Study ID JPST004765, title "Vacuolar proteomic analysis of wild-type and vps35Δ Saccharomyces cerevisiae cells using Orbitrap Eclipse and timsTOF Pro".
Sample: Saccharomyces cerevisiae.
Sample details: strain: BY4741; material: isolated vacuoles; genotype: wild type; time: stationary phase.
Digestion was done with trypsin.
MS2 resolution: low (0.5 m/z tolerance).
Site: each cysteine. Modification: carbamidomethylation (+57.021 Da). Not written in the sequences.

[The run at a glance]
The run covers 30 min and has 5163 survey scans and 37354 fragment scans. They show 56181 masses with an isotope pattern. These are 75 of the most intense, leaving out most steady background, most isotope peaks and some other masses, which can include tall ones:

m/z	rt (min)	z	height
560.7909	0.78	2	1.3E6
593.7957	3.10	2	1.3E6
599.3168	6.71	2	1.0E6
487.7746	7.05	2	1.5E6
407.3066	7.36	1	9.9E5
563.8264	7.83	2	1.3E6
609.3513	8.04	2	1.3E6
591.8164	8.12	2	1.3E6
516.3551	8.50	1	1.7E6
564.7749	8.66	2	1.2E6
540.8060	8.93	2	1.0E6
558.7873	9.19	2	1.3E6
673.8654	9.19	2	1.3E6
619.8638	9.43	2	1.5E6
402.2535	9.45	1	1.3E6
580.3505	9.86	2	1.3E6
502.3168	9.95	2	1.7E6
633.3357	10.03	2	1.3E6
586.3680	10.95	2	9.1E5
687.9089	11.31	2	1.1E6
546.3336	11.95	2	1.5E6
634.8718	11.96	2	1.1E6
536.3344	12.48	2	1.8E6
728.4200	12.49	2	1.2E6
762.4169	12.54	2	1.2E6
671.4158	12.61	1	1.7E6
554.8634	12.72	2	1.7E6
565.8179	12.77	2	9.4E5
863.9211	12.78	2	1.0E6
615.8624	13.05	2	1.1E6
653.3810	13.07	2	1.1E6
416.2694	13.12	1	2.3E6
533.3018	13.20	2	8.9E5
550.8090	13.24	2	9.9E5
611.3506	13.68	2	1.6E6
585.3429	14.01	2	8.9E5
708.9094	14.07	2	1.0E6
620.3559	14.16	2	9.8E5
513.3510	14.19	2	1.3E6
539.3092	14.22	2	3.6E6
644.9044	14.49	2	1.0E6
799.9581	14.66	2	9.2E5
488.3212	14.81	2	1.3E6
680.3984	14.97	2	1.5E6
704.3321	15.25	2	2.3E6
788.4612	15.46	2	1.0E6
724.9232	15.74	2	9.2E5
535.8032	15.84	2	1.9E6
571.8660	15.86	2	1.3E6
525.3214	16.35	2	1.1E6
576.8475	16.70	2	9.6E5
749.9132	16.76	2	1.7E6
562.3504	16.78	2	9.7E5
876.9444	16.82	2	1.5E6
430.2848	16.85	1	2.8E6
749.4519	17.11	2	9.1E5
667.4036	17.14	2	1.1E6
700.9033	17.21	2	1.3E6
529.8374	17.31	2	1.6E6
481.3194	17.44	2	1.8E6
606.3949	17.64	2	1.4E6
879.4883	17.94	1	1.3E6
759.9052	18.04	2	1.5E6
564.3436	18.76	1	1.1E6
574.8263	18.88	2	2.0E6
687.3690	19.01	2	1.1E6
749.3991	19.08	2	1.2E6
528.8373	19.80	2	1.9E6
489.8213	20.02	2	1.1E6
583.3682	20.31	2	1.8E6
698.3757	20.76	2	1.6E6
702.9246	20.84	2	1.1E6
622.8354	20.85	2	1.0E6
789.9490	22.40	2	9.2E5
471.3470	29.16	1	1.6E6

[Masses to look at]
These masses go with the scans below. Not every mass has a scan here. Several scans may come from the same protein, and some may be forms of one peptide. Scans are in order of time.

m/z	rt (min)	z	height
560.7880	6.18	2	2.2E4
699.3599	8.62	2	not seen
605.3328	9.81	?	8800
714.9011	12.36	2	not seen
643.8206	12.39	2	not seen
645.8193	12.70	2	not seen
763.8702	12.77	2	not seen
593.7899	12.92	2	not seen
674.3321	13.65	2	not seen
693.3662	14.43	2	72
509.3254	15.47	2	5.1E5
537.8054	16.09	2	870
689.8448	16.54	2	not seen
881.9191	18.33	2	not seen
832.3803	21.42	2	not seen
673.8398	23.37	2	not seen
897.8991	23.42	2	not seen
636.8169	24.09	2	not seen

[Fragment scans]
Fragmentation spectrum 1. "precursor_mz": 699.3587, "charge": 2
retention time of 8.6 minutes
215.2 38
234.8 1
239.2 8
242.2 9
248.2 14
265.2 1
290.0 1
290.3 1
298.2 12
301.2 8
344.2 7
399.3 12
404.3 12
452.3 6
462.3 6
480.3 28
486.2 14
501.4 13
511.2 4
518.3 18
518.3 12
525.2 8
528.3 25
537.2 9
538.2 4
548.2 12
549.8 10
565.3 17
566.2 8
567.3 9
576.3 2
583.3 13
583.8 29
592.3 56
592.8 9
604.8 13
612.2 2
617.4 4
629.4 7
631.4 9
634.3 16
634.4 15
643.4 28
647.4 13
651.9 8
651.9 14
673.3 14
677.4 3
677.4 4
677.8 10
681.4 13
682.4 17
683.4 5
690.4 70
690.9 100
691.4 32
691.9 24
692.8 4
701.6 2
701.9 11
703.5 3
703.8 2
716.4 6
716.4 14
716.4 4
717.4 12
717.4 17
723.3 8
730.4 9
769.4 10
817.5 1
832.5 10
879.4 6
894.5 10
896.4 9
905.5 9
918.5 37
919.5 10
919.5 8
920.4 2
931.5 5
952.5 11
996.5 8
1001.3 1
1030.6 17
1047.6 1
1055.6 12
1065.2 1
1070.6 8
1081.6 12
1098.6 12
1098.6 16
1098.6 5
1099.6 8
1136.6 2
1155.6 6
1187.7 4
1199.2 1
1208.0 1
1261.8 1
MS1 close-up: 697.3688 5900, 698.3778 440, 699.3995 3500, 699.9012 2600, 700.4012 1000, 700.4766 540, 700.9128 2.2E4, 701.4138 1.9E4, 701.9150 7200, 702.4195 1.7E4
Rank 1: TIQHSDSQVNRL
ID confidence: almost certain, 99%
Could also be: none
Annotated peaks: 215.2 b2, 452.3 a4, 462.3 b4-H2O, 480.3 b4, 501.4 y4, 528.3 y9 2+, 567.3 b5, 592.3 y10 2+, 629.4 y5, 682.4 b6, 683.4 b6 13C, 690.4 precursor-H2O 2+, 716.4 y6, 769.4 b7, 879.4 b8-H2O, 918.5 y8, 919.5 y8 13C, 996.5 b9, 1055.6 y9

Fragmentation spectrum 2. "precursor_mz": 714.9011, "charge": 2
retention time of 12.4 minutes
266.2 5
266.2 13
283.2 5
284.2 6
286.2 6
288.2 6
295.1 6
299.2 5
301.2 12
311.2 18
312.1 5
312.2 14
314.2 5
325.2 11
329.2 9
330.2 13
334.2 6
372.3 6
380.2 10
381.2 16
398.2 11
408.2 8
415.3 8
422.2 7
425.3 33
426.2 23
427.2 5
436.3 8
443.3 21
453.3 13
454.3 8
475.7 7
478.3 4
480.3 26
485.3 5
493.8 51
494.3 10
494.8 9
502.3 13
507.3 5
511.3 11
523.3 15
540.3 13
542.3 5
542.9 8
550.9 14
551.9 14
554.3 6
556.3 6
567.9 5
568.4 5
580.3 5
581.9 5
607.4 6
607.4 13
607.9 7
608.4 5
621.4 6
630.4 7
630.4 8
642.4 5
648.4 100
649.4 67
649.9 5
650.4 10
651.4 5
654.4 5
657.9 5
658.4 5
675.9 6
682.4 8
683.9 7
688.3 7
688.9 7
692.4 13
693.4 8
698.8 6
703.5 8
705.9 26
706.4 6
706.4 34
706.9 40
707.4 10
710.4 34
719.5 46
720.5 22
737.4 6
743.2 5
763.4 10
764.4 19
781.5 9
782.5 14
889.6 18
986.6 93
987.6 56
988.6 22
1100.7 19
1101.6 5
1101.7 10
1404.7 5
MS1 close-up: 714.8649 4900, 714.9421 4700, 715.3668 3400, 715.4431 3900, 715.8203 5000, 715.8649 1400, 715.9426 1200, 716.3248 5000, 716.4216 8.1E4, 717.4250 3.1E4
Rank 1: GGTLNPGLAPAPVHK
ID confidence: almost certain, 99%
Could also be: none
Annotated peaks: 266.2 y2-H2O, 284.2 y2, 301.2 a4, 311.2 b4-H2O, 329.2 b4, 415.3 a5, 425.3 b5-H2O, 443.3 b5, 480.3 y4, 493.8 y10 2+, 523.3 b6-NH3, 540.3 b6, 550.9 y11 2+, 580.3 b7-NH3, 607.4 y12 2+, 630.4 y6-H2O, 648.4 y6, 657.9 y13 2+, 682.4 a8, 692.4 b8-H2O, 705.9 precursor-H2O 2+, 710.4 b8, 719.5 y7, 720.5 y7 13C, 763.4 b9-H2O, 764.4 b9-NH3, 781.5 b9, 889.6 y9, 986.6 y10, 987.6 y10 13C, 1100.7 y11, 1101.6 y11 13C

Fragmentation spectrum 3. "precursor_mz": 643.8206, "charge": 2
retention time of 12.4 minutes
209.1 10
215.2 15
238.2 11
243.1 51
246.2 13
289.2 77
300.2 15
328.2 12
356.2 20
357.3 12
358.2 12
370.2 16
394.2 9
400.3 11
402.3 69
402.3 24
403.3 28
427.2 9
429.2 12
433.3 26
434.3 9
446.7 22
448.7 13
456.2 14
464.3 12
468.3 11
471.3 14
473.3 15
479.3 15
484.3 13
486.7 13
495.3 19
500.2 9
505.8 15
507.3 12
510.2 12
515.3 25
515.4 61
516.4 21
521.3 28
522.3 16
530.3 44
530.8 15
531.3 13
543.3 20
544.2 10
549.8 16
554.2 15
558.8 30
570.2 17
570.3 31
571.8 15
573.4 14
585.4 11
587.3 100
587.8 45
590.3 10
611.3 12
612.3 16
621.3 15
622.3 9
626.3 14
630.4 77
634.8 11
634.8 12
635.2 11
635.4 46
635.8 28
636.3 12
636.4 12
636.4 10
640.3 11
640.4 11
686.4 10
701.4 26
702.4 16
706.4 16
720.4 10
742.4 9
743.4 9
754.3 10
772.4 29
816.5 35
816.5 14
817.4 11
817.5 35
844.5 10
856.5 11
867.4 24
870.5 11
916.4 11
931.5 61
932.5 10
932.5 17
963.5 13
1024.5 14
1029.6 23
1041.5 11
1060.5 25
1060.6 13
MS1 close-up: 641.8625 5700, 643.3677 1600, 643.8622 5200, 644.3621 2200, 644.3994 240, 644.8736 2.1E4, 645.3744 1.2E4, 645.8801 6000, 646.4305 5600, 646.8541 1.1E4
Rank 1: INQDDADIIGGR
ID confidence: almost certain, 99%
Could also be: none
Annotated peaks: 215.2 y2-NH3, 289.2 y3, 328.2 a3, 356.2 b3, 402.3 y4, 471.3 b4, 515.4 y5, 516.4 y5 13C, 530.3 y10 2+, 587.3 y11 2+, 630.4 y6, 634.8 precursor-H2O 2+, 640.3 b6-NH3, 701.4 y7, 754.3 b7-H2O, 772.4 b7, 816.5 y8, 867.4 b8-H2O, 931.5 y9, 932.5 y9 13C, 1041.5 y10-H2O

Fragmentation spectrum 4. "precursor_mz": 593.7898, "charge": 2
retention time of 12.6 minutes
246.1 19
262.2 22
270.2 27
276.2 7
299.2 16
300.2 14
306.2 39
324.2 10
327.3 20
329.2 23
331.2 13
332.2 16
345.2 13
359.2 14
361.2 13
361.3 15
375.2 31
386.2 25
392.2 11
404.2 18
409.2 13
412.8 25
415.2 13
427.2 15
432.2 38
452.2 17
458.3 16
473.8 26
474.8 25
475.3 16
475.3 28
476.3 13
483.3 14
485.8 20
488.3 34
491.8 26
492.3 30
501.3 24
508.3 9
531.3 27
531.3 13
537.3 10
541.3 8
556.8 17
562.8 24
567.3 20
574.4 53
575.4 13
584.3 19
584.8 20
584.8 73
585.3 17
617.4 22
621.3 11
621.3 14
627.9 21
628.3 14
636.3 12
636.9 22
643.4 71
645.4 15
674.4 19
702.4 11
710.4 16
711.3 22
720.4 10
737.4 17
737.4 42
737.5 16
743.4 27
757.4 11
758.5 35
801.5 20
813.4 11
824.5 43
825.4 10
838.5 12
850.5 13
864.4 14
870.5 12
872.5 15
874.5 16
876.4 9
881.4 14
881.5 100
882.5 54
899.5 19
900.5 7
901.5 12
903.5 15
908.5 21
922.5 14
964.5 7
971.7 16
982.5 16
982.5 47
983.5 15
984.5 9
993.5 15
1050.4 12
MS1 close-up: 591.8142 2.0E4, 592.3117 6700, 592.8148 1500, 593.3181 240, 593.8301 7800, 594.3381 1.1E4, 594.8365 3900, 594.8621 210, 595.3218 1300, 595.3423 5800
Rank 1: GFTGSYVDVNK
ID confidence: almost certain, 99%
Could also be: none
Annotated peaks: 306.2 b3, 345.2 b4-H2O, 432.2 b5-H2O or y8-H2O 2+, 458.3 y4-NH3, 475.3 y4, 574.4 y5, 575.4 y5 13C, 584.8 precursor-H2O 2+, 720.4 y6-NH3, 737.4 y6, 824.5 y7, 825.4 y7 13C, 864.4 y8-NH3, 881.5 y8, 882.5 y8 13C, 908.5 b9-H2O, 964.5 y9-H2O, 982.5 y9, 983.5 y9 13C

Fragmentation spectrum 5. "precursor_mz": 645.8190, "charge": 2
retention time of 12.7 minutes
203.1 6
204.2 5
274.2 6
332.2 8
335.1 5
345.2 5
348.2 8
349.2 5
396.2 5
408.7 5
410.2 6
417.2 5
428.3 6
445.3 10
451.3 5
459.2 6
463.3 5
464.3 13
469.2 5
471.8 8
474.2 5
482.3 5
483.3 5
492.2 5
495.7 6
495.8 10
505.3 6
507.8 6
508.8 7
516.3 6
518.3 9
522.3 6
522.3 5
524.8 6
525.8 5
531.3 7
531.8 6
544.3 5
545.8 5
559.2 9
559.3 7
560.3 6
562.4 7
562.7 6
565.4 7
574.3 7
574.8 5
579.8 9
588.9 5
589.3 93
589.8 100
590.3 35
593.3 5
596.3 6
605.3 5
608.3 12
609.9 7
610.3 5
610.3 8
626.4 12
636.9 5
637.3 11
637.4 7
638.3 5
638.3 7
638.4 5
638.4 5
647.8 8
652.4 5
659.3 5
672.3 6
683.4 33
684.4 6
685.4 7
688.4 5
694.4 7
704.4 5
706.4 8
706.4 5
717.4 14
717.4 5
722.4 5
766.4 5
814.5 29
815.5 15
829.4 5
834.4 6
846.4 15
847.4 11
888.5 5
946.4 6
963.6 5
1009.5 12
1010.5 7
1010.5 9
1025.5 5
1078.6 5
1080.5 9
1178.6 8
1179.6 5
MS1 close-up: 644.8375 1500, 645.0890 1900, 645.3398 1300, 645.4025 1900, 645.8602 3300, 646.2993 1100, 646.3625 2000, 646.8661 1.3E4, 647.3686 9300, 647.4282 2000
Rank 1: IPAYYGYGGTTK
ID confidence: almost certain, 99%
Could also be: none
Annotated peaks: 332.2 y3-NH3, 417.2 a4, 445.3 b4, 463.3 y5, 589.3 y11 2+, 608.3 b5, 626.4 y6, 683.4 y7, 684.4 y7 13C, 829.4 y8-NH3, 846.4 y8, 1009.5 y9, 1010.5 y9 13C, 1025.5 b10-H2O, 1080.5 y10

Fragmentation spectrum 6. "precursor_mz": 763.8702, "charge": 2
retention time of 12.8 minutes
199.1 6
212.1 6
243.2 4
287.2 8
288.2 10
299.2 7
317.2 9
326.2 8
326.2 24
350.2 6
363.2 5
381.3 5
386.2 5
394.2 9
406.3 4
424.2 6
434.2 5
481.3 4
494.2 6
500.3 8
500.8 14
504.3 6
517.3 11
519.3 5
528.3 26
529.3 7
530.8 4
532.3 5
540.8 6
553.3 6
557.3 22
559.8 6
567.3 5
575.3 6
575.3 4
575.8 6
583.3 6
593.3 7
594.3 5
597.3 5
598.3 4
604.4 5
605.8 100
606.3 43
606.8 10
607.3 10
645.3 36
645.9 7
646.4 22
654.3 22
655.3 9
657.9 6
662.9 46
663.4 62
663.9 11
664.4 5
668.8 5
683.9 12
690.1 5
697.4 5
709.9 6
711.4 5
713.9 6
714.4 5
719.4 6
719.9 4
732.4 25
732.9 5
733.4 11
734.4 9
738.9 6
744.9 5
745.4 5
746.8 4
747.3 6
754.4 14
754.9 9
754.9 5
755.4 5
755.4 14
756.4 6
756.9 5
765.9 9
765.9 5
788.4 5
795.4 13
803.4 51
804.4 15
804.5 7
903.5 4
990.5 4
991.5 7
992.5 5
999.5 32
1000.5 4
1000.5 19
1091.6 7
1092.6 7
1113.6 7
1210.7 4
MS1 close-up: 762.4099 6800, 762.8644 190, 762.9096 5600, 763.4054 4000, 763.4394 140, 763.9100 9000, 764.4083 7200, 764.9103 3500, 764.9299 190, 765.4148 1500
Rank 1: TTNPNPVASFEGHR
ID confidence: almost certain, 99%
Could also be: none
Annotated peaks: 299.2 b3-H2O, 317.2 b3, 386.2 a4, 481.3 y4-NH3, 528.3 b5, 529.3 b5 13C, 557.3 y10 2+, 597.3 a6, 605.8 y11 2+, 645.3 y5, 662.9 y12 2+, 714.4 y6-H2O, 732.4 y6, 754.9 precursor-H2O 2+, 795.4 b8, 803.4 y7, 804.4 y7 13C, 999.5 y9, 1000.5 y9 13C, 1113.6 y10, 1210.7 y11

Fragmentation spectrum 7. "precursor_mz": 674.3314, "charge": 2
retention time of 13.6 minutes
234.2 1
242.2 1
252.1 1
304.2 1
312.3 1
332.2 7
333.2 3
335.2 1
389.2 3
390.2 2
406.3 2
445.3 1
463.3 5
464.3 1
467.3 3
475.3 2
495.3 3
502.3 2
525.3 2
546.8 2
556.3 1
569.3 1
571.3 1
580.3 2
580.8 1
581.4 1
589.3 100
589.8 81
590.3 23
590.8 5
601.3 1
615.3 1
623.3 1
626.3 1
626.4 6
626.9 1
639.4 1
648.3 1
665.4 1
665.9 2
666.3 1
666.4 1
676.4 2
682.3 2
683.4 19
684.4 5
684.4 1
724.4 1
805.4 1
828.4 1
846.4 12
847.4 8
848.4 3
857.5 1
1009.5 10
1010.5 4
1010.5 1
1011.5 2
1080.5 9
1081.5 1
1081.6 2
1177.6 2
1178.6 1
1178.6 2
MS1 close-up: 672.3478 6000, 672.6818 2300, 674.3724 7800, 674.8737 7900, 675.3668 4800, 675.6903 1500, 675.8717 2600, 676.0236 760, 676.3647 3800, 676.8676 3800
Compared with scan 5, the neutral mass is about 57.02 Da heavier. Shared peaks include scan 5's y5, y6, y7, y8, y9, y10 and y11 2+. Shifted by that mass: that scan's b4 to 502.3 (b5 here).
Rank 1: GIPAYYGYGGTTK
ID confidence: almost certain, 99%
Could also be: none
Annotated peaks: 332.2 y3-NH3, 389.2 y4-NH3, 463.3 y5, 464.3 y5 13C, 502.3 b5, 589.3 y11 2+, 626.4 y6, 683.4 y7, 684.4 y7 13C, 846.4 y8, 847.4 y8 13C, 1009.5 y9, 1010.5 y9 13C, 1080.5 y10, 1081.5 y10 13C, 1177.6 y11, 1178.6 y11 13C

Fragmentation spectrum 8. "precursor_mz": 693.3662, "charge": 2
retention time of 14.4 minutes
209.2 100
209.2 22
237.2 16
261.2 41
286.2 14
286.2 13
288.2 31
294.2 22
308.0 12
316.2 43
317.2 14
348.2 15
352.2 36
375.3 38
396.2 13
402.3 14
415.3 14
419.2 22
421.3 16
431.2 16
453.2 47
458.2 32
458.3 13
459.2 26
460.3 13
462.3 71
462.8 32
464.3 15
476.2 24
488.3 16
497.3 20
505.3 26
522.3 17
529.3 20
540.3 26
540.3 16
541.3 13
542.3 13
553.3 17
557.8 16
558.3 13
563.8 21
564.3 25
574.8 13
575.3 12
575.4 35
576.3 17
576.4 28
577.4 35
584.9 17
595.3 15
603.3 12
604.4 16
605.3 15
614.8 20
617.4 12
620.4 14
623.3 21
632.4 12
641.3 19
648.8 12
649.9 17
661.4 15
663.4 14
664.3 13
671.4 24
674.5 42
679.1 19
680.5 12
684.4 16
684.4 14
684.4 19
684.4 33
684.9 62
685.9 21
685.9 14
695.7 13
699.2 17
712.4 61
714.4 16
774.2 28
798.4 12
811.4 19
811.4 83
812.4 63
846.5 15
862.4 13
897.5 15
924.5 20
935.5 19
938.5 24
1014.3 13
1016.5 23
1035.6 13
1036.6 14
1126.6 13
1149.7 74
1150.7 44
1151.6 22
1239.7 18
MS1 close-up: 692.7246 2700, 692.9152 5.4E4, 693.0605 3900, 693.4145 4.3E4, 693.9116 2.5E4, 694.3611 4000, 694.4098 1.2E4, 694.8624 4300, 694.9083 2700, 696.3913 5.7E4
Rank 1: HVDTSTAVLSDLK
ID confidence: almost certain, 99%
Could also be: none
Annotated peaks: 209.2 a2, 237.2 b2, 352.2 b3, 375.3 y3, 453.2 b4, 462.3 y4, 462.8 b9 2+, 522.3 b5-H2O, 540.3 b5, 575.4 y5, 576.3 y5 13C, 623.3 b6-H2O, 641.3 b6, 674.5 y6, 684.4 precursor-H2O 2+, 712.4 b7, 811.4 b8, 846.5 y8, 924.5 b9, 1126.6 b11, 1149.7 y11, 1150.7 y11 13C, 1239.7 b12

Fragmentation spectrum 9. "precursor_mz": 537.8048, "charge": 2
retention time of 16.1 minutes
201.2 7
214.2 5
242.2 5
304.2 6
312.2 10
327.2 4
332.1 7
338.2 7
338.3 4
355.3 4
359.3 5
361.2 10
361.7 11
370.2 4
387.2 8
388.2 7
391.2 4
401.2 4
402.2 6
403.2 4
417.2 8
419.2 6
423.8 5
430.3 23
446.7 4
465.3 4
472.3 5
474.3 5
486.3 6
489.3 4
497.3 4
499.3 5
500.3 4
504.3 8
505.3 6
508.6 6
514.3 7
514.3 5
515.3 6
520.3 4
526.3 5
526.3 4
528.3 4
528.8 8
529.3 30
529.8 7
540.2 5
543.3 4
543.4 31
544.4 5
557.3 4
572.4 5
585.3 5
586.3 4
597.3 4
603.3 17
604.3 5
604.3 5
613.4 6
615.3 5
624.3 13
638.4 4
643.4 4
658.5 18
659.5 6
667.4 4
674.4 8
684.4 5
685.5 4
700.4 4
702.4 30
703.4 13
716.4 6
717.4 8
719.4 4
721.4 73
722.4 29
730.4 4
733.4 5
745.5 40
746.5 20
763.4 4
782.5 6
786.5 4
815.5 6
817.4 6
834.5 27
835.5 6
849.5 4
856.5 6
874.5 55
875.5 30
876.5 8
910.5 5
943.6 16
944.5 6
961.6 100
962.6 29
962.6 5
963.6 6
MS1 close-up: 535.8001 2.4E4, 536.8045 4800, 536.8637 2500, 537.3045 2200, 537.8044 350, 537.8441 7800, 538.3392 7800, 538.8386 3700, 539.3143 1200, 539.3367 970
Rank 1: ISESDLAVLK
ID confidence: almost certain, 99%
Could also be: none
Annotated peaks: 201.2 b2, 242.2 y2-H2O, 312.2 b3-H2O, 359.3 y3, 417.2 b4, 430.3 y4, 514.3 b5-H2O, 528.8 precursor-H2O 2+, 543.4 y5, 544.4 y5 13C, 658.5 y6, 659.5 y6 13C, 716.4 b7, 745.5 y7, 746.5 y7 13C, 815.5 b8, 856.5 y8-H2O, 874.5 y8, 875.5 y8 13C, 910.5 b9-H2O, 943.6 y9-H2O, 961.6 y9, 962.6 y9 13C

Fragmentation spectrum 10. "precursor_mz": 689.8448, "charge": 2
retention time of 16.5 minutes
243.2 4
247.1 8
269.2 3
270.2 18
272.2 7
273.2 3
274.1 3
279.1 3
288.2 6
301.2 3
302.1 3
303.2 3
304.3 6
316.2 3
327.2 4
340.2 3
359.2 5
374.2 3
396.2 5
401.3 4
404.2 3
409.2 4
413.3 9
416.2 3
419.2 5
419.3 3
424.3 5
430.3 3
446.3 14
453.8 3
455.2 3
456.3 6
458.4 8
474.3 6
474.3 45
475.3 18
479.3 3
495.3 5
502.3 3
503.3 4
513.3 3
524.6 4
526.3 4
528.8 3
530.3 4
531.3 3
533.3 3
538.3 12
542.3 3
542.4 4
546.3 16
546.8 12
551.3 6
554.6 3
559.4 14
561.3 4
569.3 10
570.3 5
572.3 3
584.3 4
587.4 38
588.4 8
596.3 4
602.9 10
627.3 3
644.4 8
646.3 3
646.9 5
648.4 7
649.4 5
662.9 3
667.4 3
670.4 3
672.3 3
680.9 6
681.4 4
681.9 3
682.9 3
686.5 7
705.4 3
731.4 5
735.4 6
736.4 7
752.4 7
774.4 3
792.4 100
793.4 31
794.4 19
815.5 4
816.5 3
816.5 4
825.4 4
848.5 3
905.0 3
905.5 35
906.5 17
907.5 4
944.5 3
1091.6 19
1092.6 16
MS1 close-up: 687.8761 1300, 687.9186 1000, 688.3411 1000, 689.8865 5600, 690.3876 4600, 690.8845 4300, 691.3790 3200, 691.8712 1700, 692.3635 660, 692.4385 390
Rank 1: SSIWLGSSGEIDK
ID confidence: almost certain, 99%
Could also be: none
Annotated peaks: 270.2 b3-H2O, 288.2 b3, 446.3 a4, 456.3 b4-H2O, 474.3 b4, 475.3 b4 13C, 546.3 y10 2+, 559.4 a5, 561.3 y5, 569.3 b5-H2O, 570.3 b5-H2O 13C, 587.4 b5, 588.4 b5 13C, 602.9 y11 2+, 644.4 b6, 648.4 y6, 731.4 b7, 735.4 y7, 774.4 y8-H2O, 792.4 y8, 793.4 y8 13C, 905.5 y9, 906.5 y9 13C, 1091.6 y10, 1092.6 y10 13C

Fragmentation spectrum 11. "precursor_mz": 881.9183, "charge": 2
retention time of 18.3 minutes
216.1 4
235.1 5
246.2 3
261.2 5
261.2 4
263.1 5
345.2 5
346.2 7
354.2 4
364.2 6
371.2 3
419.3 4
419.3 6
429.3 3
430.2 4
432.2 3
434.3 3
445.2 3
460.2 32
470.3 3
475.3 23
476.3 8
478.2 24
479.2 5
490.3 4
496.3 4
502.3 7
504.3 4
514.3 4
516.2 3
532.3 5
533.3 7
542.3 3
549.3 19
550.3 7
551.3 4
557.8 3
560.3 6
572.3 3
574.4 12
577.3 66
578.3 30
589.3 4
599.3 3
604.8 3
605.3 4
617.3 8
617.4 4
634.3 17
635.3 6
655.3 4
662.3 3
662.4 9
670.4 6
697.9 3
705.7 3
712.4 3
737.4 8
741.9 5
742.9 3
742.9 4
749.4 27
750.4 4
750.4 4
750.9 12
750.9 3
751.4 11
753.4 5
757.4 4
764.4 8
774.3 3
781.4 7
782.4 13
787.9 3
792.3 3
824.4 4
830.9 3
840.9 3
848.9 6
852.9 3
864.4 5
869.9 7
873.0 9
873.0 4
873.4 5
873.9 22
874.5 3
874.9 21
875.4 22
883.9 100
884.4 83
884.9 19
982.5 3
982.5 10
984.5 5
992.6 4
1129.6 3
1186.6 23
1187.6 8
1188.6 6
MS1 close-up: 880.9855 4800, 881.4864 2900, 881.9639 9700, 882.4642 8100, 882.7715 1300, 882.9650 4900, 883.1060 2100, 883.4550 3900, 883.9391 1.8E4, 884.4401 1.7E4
Compared with scan 4, the neutral mass is about 576.26 Da heavier. The peaks in common include that scan's y4, y5, y6, y7 and y9.
Rank 1: DFTNVGFTGSYVDVNK
ID confidence: almost certain, 99%
Could also be: none
Annotated peaks: 235.1 a2, 261.2 y2, 263.1 b2, 346.2 b3-H2O, 364.2 b3, 460.2 b4-H2O, 475.3 y4, 476.3 y4 13C, 478.2 b4, 479.2 b4 13C, 549.3 a5, 560.3 b5-NH3, 574.4 y5, 577.3 b5, 578.3 b5 13C, 617.3 b6-NH3, 634.3 b6, 635.3 b6 13C, 737.4 y6, 750.9 y14 2+, 753.4 a7, 764.4 b7-NH3, 781.4 b7, 824.4 y7, 873.0 precursor-H2O 2+, 982.5 y9, 1129.6 y10, 1186.6 y11, 1187.6 y11 13C

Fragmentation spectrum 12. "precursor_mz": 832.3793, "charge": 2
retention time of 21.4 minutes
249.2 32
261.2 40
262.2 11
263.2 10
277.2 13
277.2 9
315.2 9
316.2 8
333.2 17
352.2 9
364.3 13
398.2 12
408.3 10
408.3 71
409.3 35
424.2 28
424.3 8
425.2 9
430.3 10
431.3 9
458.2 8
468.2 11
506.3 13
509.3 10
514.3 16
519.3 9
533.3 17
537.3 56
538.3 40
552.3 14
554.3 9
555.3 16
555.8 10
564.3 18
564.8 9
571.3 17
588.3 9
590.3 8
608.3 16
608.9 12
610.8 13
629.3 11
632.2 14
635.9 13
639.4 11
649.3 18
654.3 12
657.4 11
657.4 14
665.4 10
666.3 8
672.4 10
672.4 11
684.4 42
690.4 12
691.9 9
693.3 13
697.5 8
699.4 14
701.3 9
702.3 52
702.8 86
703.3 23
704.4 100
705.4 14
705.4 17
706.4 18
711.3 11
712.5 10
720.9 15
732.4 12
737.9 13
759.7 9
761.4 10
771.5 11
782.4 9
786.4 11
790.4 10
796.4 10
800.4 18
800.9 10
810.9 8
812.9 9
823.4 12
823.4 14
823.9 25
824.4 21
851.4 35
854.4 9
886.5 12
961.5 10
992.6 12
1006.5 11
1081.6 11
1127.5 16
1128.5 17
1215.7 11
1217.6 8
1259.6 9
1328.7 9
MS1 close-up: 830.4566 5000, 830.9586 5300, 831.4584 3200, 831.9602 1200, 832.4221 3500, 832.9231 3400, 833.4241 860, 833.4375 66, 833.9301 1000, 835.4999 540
Rank 1: FLFEFEM(ox)PTETEK
ID confidence: almost certain, 99%
Could also be: none
Annotated peaks: 261.2 b2, 408.3 b3, 506.3 y4, 509.3 a4, 519.3 b4-H2O, 537.3 b4, 564.3 y9 2+, 590.3 y5-NH3, 684.4 b5, 702.3 y11 2+, 704.4 y6, 705.4 y6 13C, 823.4 precursor-H2O 2+, 851.4 y7, 1127.5 y9

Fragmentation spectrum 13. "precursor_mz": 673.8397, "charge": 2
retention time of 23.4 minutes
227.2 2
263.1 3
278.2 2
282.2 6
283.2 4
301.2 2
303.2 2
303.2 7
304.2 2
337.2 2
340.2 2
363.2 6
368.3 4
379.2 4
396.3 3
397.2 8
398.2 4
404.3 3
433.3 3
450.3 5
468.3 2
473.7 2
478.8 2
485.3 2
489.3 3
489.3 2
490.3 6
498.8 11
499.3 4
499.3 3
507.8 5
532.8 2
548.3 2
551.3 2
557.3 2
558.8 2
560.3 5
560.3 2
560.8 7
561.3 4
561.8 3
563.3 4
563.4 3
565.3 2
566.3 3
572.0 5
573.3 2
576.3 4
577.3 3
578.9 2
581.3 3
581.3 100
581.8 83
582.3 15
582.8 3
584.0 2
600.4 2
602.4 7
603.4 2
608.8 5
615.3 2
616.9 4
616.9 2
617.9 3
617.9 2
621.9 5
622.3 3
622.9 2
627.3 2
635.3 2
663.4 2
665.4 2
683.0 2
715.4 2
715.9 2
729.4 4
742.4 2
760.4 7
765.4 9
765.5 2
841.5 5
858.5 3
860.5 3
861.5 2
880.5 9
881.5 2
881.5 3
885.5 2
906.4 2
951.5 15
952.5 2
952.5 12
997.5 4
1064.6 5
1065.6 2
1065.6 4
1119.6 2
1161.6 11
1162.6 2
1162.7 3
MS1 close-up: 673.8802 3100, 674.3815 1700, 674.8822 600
Rank 1: NAPLADYLSVHF
ID confidence: almost certain, 99%
Could also be: none
Annotated peaks: 283.2 b3, 303.2 y2, 368.3 a4, 379.2 b4-NH3, 396.3 b4, 450.3 b5-NH3, 489.3 y4, 581.3 y10 2+, 602.4 y5, 603.4 y5 13C, 765.4 y6, 841.5 b8-NH3, 858.5 b8, 880.5 y7, 881.5 y7 13C, 951.5 y8, 952.5 y8 13C, 1064.6 y9, 1065.6 y9 13C, 1161.6 y10, 1162.6 y10 13C

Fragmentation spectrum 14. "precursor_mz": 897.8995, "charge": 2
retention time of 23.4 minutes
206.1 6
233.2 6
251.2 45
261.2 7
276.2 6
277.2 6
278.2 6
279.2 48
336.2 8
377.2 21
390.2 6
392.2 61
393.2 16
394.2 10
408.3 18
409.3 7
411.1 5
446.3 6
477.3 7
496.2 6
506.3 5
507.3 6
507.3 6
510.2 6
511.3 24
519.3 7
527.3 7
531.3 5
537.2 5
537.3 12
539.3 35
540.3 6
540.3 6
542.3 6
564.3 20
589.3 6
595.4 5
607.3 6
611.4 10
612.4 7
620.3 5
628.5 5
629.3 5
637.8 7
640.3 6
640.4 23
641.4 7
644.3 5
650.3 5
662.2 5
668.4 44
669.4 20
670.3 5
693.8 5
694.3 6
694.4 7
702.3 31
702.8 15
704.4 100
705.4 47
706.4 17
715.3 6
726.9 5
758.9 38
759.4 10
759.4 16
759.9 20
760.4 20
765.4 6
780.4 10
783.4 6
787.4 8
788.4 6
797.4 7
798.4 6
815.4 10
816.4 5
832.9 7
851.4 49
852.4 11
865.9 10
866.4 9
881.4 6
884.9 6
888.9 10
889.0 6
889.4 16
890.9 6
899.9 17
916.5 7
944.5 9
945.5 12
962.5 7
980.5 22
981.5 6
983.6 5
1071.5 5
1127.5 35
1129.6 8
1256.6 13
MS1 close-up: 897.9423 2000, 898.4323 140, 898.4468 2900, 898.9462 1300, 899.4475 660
Compared with scan 12, the neutral mass is about 131.04 Da heavier. The peaks in common include that scan's y4, y6, y7, y9, y9 2+ and y11 2+. Shifted by that mass: that scan's b2 to 392.2 (b3 here), b3 to 539.3 (b4 here), b4 to 668.4 (b5 here), b5 to 815.4 (b6 here).
Rank 1: MFLFEFEM(ox)PTETEK
ID confidence: almost certain, 99%
Could also be: none
Annotated peaks: 251.2 a2, 261.2 b2-H2O, 276.2 y2, 279.2 b2, 377.2 y3, 392.2 b3, 393.2 b3 13C, 506.3 y4, 511.3 a4, 539.3 b4, 540.3 b4 13C, 564.3 y9 2+, 589.3 y5-H2O, 607.3 y5, 640.4 a5, 650.3 b5-H2O, 668.4 b5, 669.4 b5 13C, 702.3 y11 2+, 704.4 y6, 705.4 y6 13C, 758.9 y12 2+, 787.4 a6, 797.4 b6-H2O, 815.4 b6, 816.4 b6 13C, 851.4 y7, 852.4 y7 13C, 888.9 precursor-H2O 2+, 916.5 a7, 944.5 b7, 962.5 y8-H2O, 980.5 y8, 981.5 y8 13C, 1127.5 y9, 1256.6 y10

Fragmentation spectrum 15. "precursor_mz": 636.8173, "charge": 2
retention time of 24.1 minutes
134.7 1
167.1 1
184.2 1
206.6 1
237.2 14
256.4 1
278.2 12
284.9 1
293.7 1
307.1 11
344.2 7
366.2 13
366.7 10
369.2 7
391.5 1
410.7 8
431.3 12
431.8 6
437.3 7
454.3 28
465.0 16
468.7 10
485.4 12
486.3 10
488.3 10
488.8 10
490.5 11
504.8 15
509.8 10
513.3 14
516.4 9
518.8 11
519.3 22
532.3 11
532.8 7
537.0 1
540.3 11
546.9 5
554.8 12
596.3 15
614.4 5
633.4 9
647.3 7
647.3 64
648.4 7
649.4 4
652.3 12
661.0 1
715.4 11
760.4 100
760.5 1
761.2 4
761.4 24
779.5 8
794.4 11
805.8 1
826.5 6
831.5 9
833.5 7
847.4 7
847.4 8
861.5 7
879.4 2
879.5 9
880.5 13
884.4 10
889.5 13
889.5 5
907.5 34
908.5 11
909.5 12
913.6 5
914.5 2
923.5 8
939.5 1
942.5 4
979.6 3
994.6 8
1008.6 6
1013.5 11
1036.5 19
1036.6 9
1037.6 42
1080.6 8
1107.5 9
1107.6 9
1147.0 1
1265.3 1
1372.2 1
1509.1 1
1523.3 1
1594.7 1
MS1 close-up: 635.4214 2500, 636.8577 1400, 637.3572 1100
Rank 1: FLRDDLFEAF
ID confidence: almost certain, 99%
Could also be: none
Annotated peaks: 237.2 y2, 366.2 y3, 454.3 b7 2+, 513.3 y4, 518.8 b8 2+, 532.3 b4, 647.3 b5, 648.4 b5 13C, 760.4 b6, 879.5 a7, 889.5 b7-H2O, 907.5 b7, 908.5 b7 13C, 994.6 y8-H2O, 1008.6 a8, 1036.5 b8, 1107.6 b9

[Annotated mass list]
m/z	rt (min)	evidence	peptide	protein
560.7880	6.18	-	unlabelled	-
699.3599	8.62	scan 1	TIQHSDSQVNRL	LST8
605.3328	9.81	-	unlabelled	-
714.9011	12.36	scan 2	GGTLNPGLAPAPVHK	ATO2 (or a close relative)
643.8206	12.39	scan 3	INQDDADIIGGR	CLC1
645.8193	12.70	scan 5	IPAYYGYGGTTK	TOH1
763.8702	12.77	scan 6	TTNPNPVASFEGHR	LST8
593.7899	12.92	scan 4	GFTGSYVDVNK	TOH1
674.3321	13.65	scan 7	GIPAYYGYGGTTK	TOH1
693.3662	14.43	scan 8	HVDTSTAVLSDLK	AGX1
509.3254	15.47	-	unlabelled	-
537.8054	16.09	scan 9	ISESDLAVLK	GGA2
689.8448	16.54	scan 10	SSIWLGSSGEIDK	FBP1
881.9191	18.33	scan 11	DFTNVGFTGSYVDVNK	TOH1
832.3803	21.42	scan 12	FLFEFEM(ox)PTETEK	TOH1
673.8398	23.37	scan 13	NAPLADYLSVHF	TOH1
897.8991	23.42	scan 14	MFLFEFEM(ox)PTETEK	TOH1
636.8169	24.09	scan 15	FLRDDLFEAF	ATO2

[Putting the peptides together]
- Scans 1 and 6: 2 peptides of Target of rapamycin complex subunit LST8 (LST8, P41318). These scans cover residues 27-38 and 62-75 of its 303 residues.
- Scans 2 and 15: 2 peptides of Ammonia transport outward protein 2 (ATO2, P32907). These scans cover residues 61-85 of its 282 residues. 1 of the peptides could also come from a close relative.
- Scans 4, 5, 7, 11, 12, 13 and 14: 7 peptides of Probable circularly permuted 1,3-beta-glucanase YJL171C (TOH1, P46992). These scans cover residues 29-44, 68-79 and 192-218 of its 396 residues.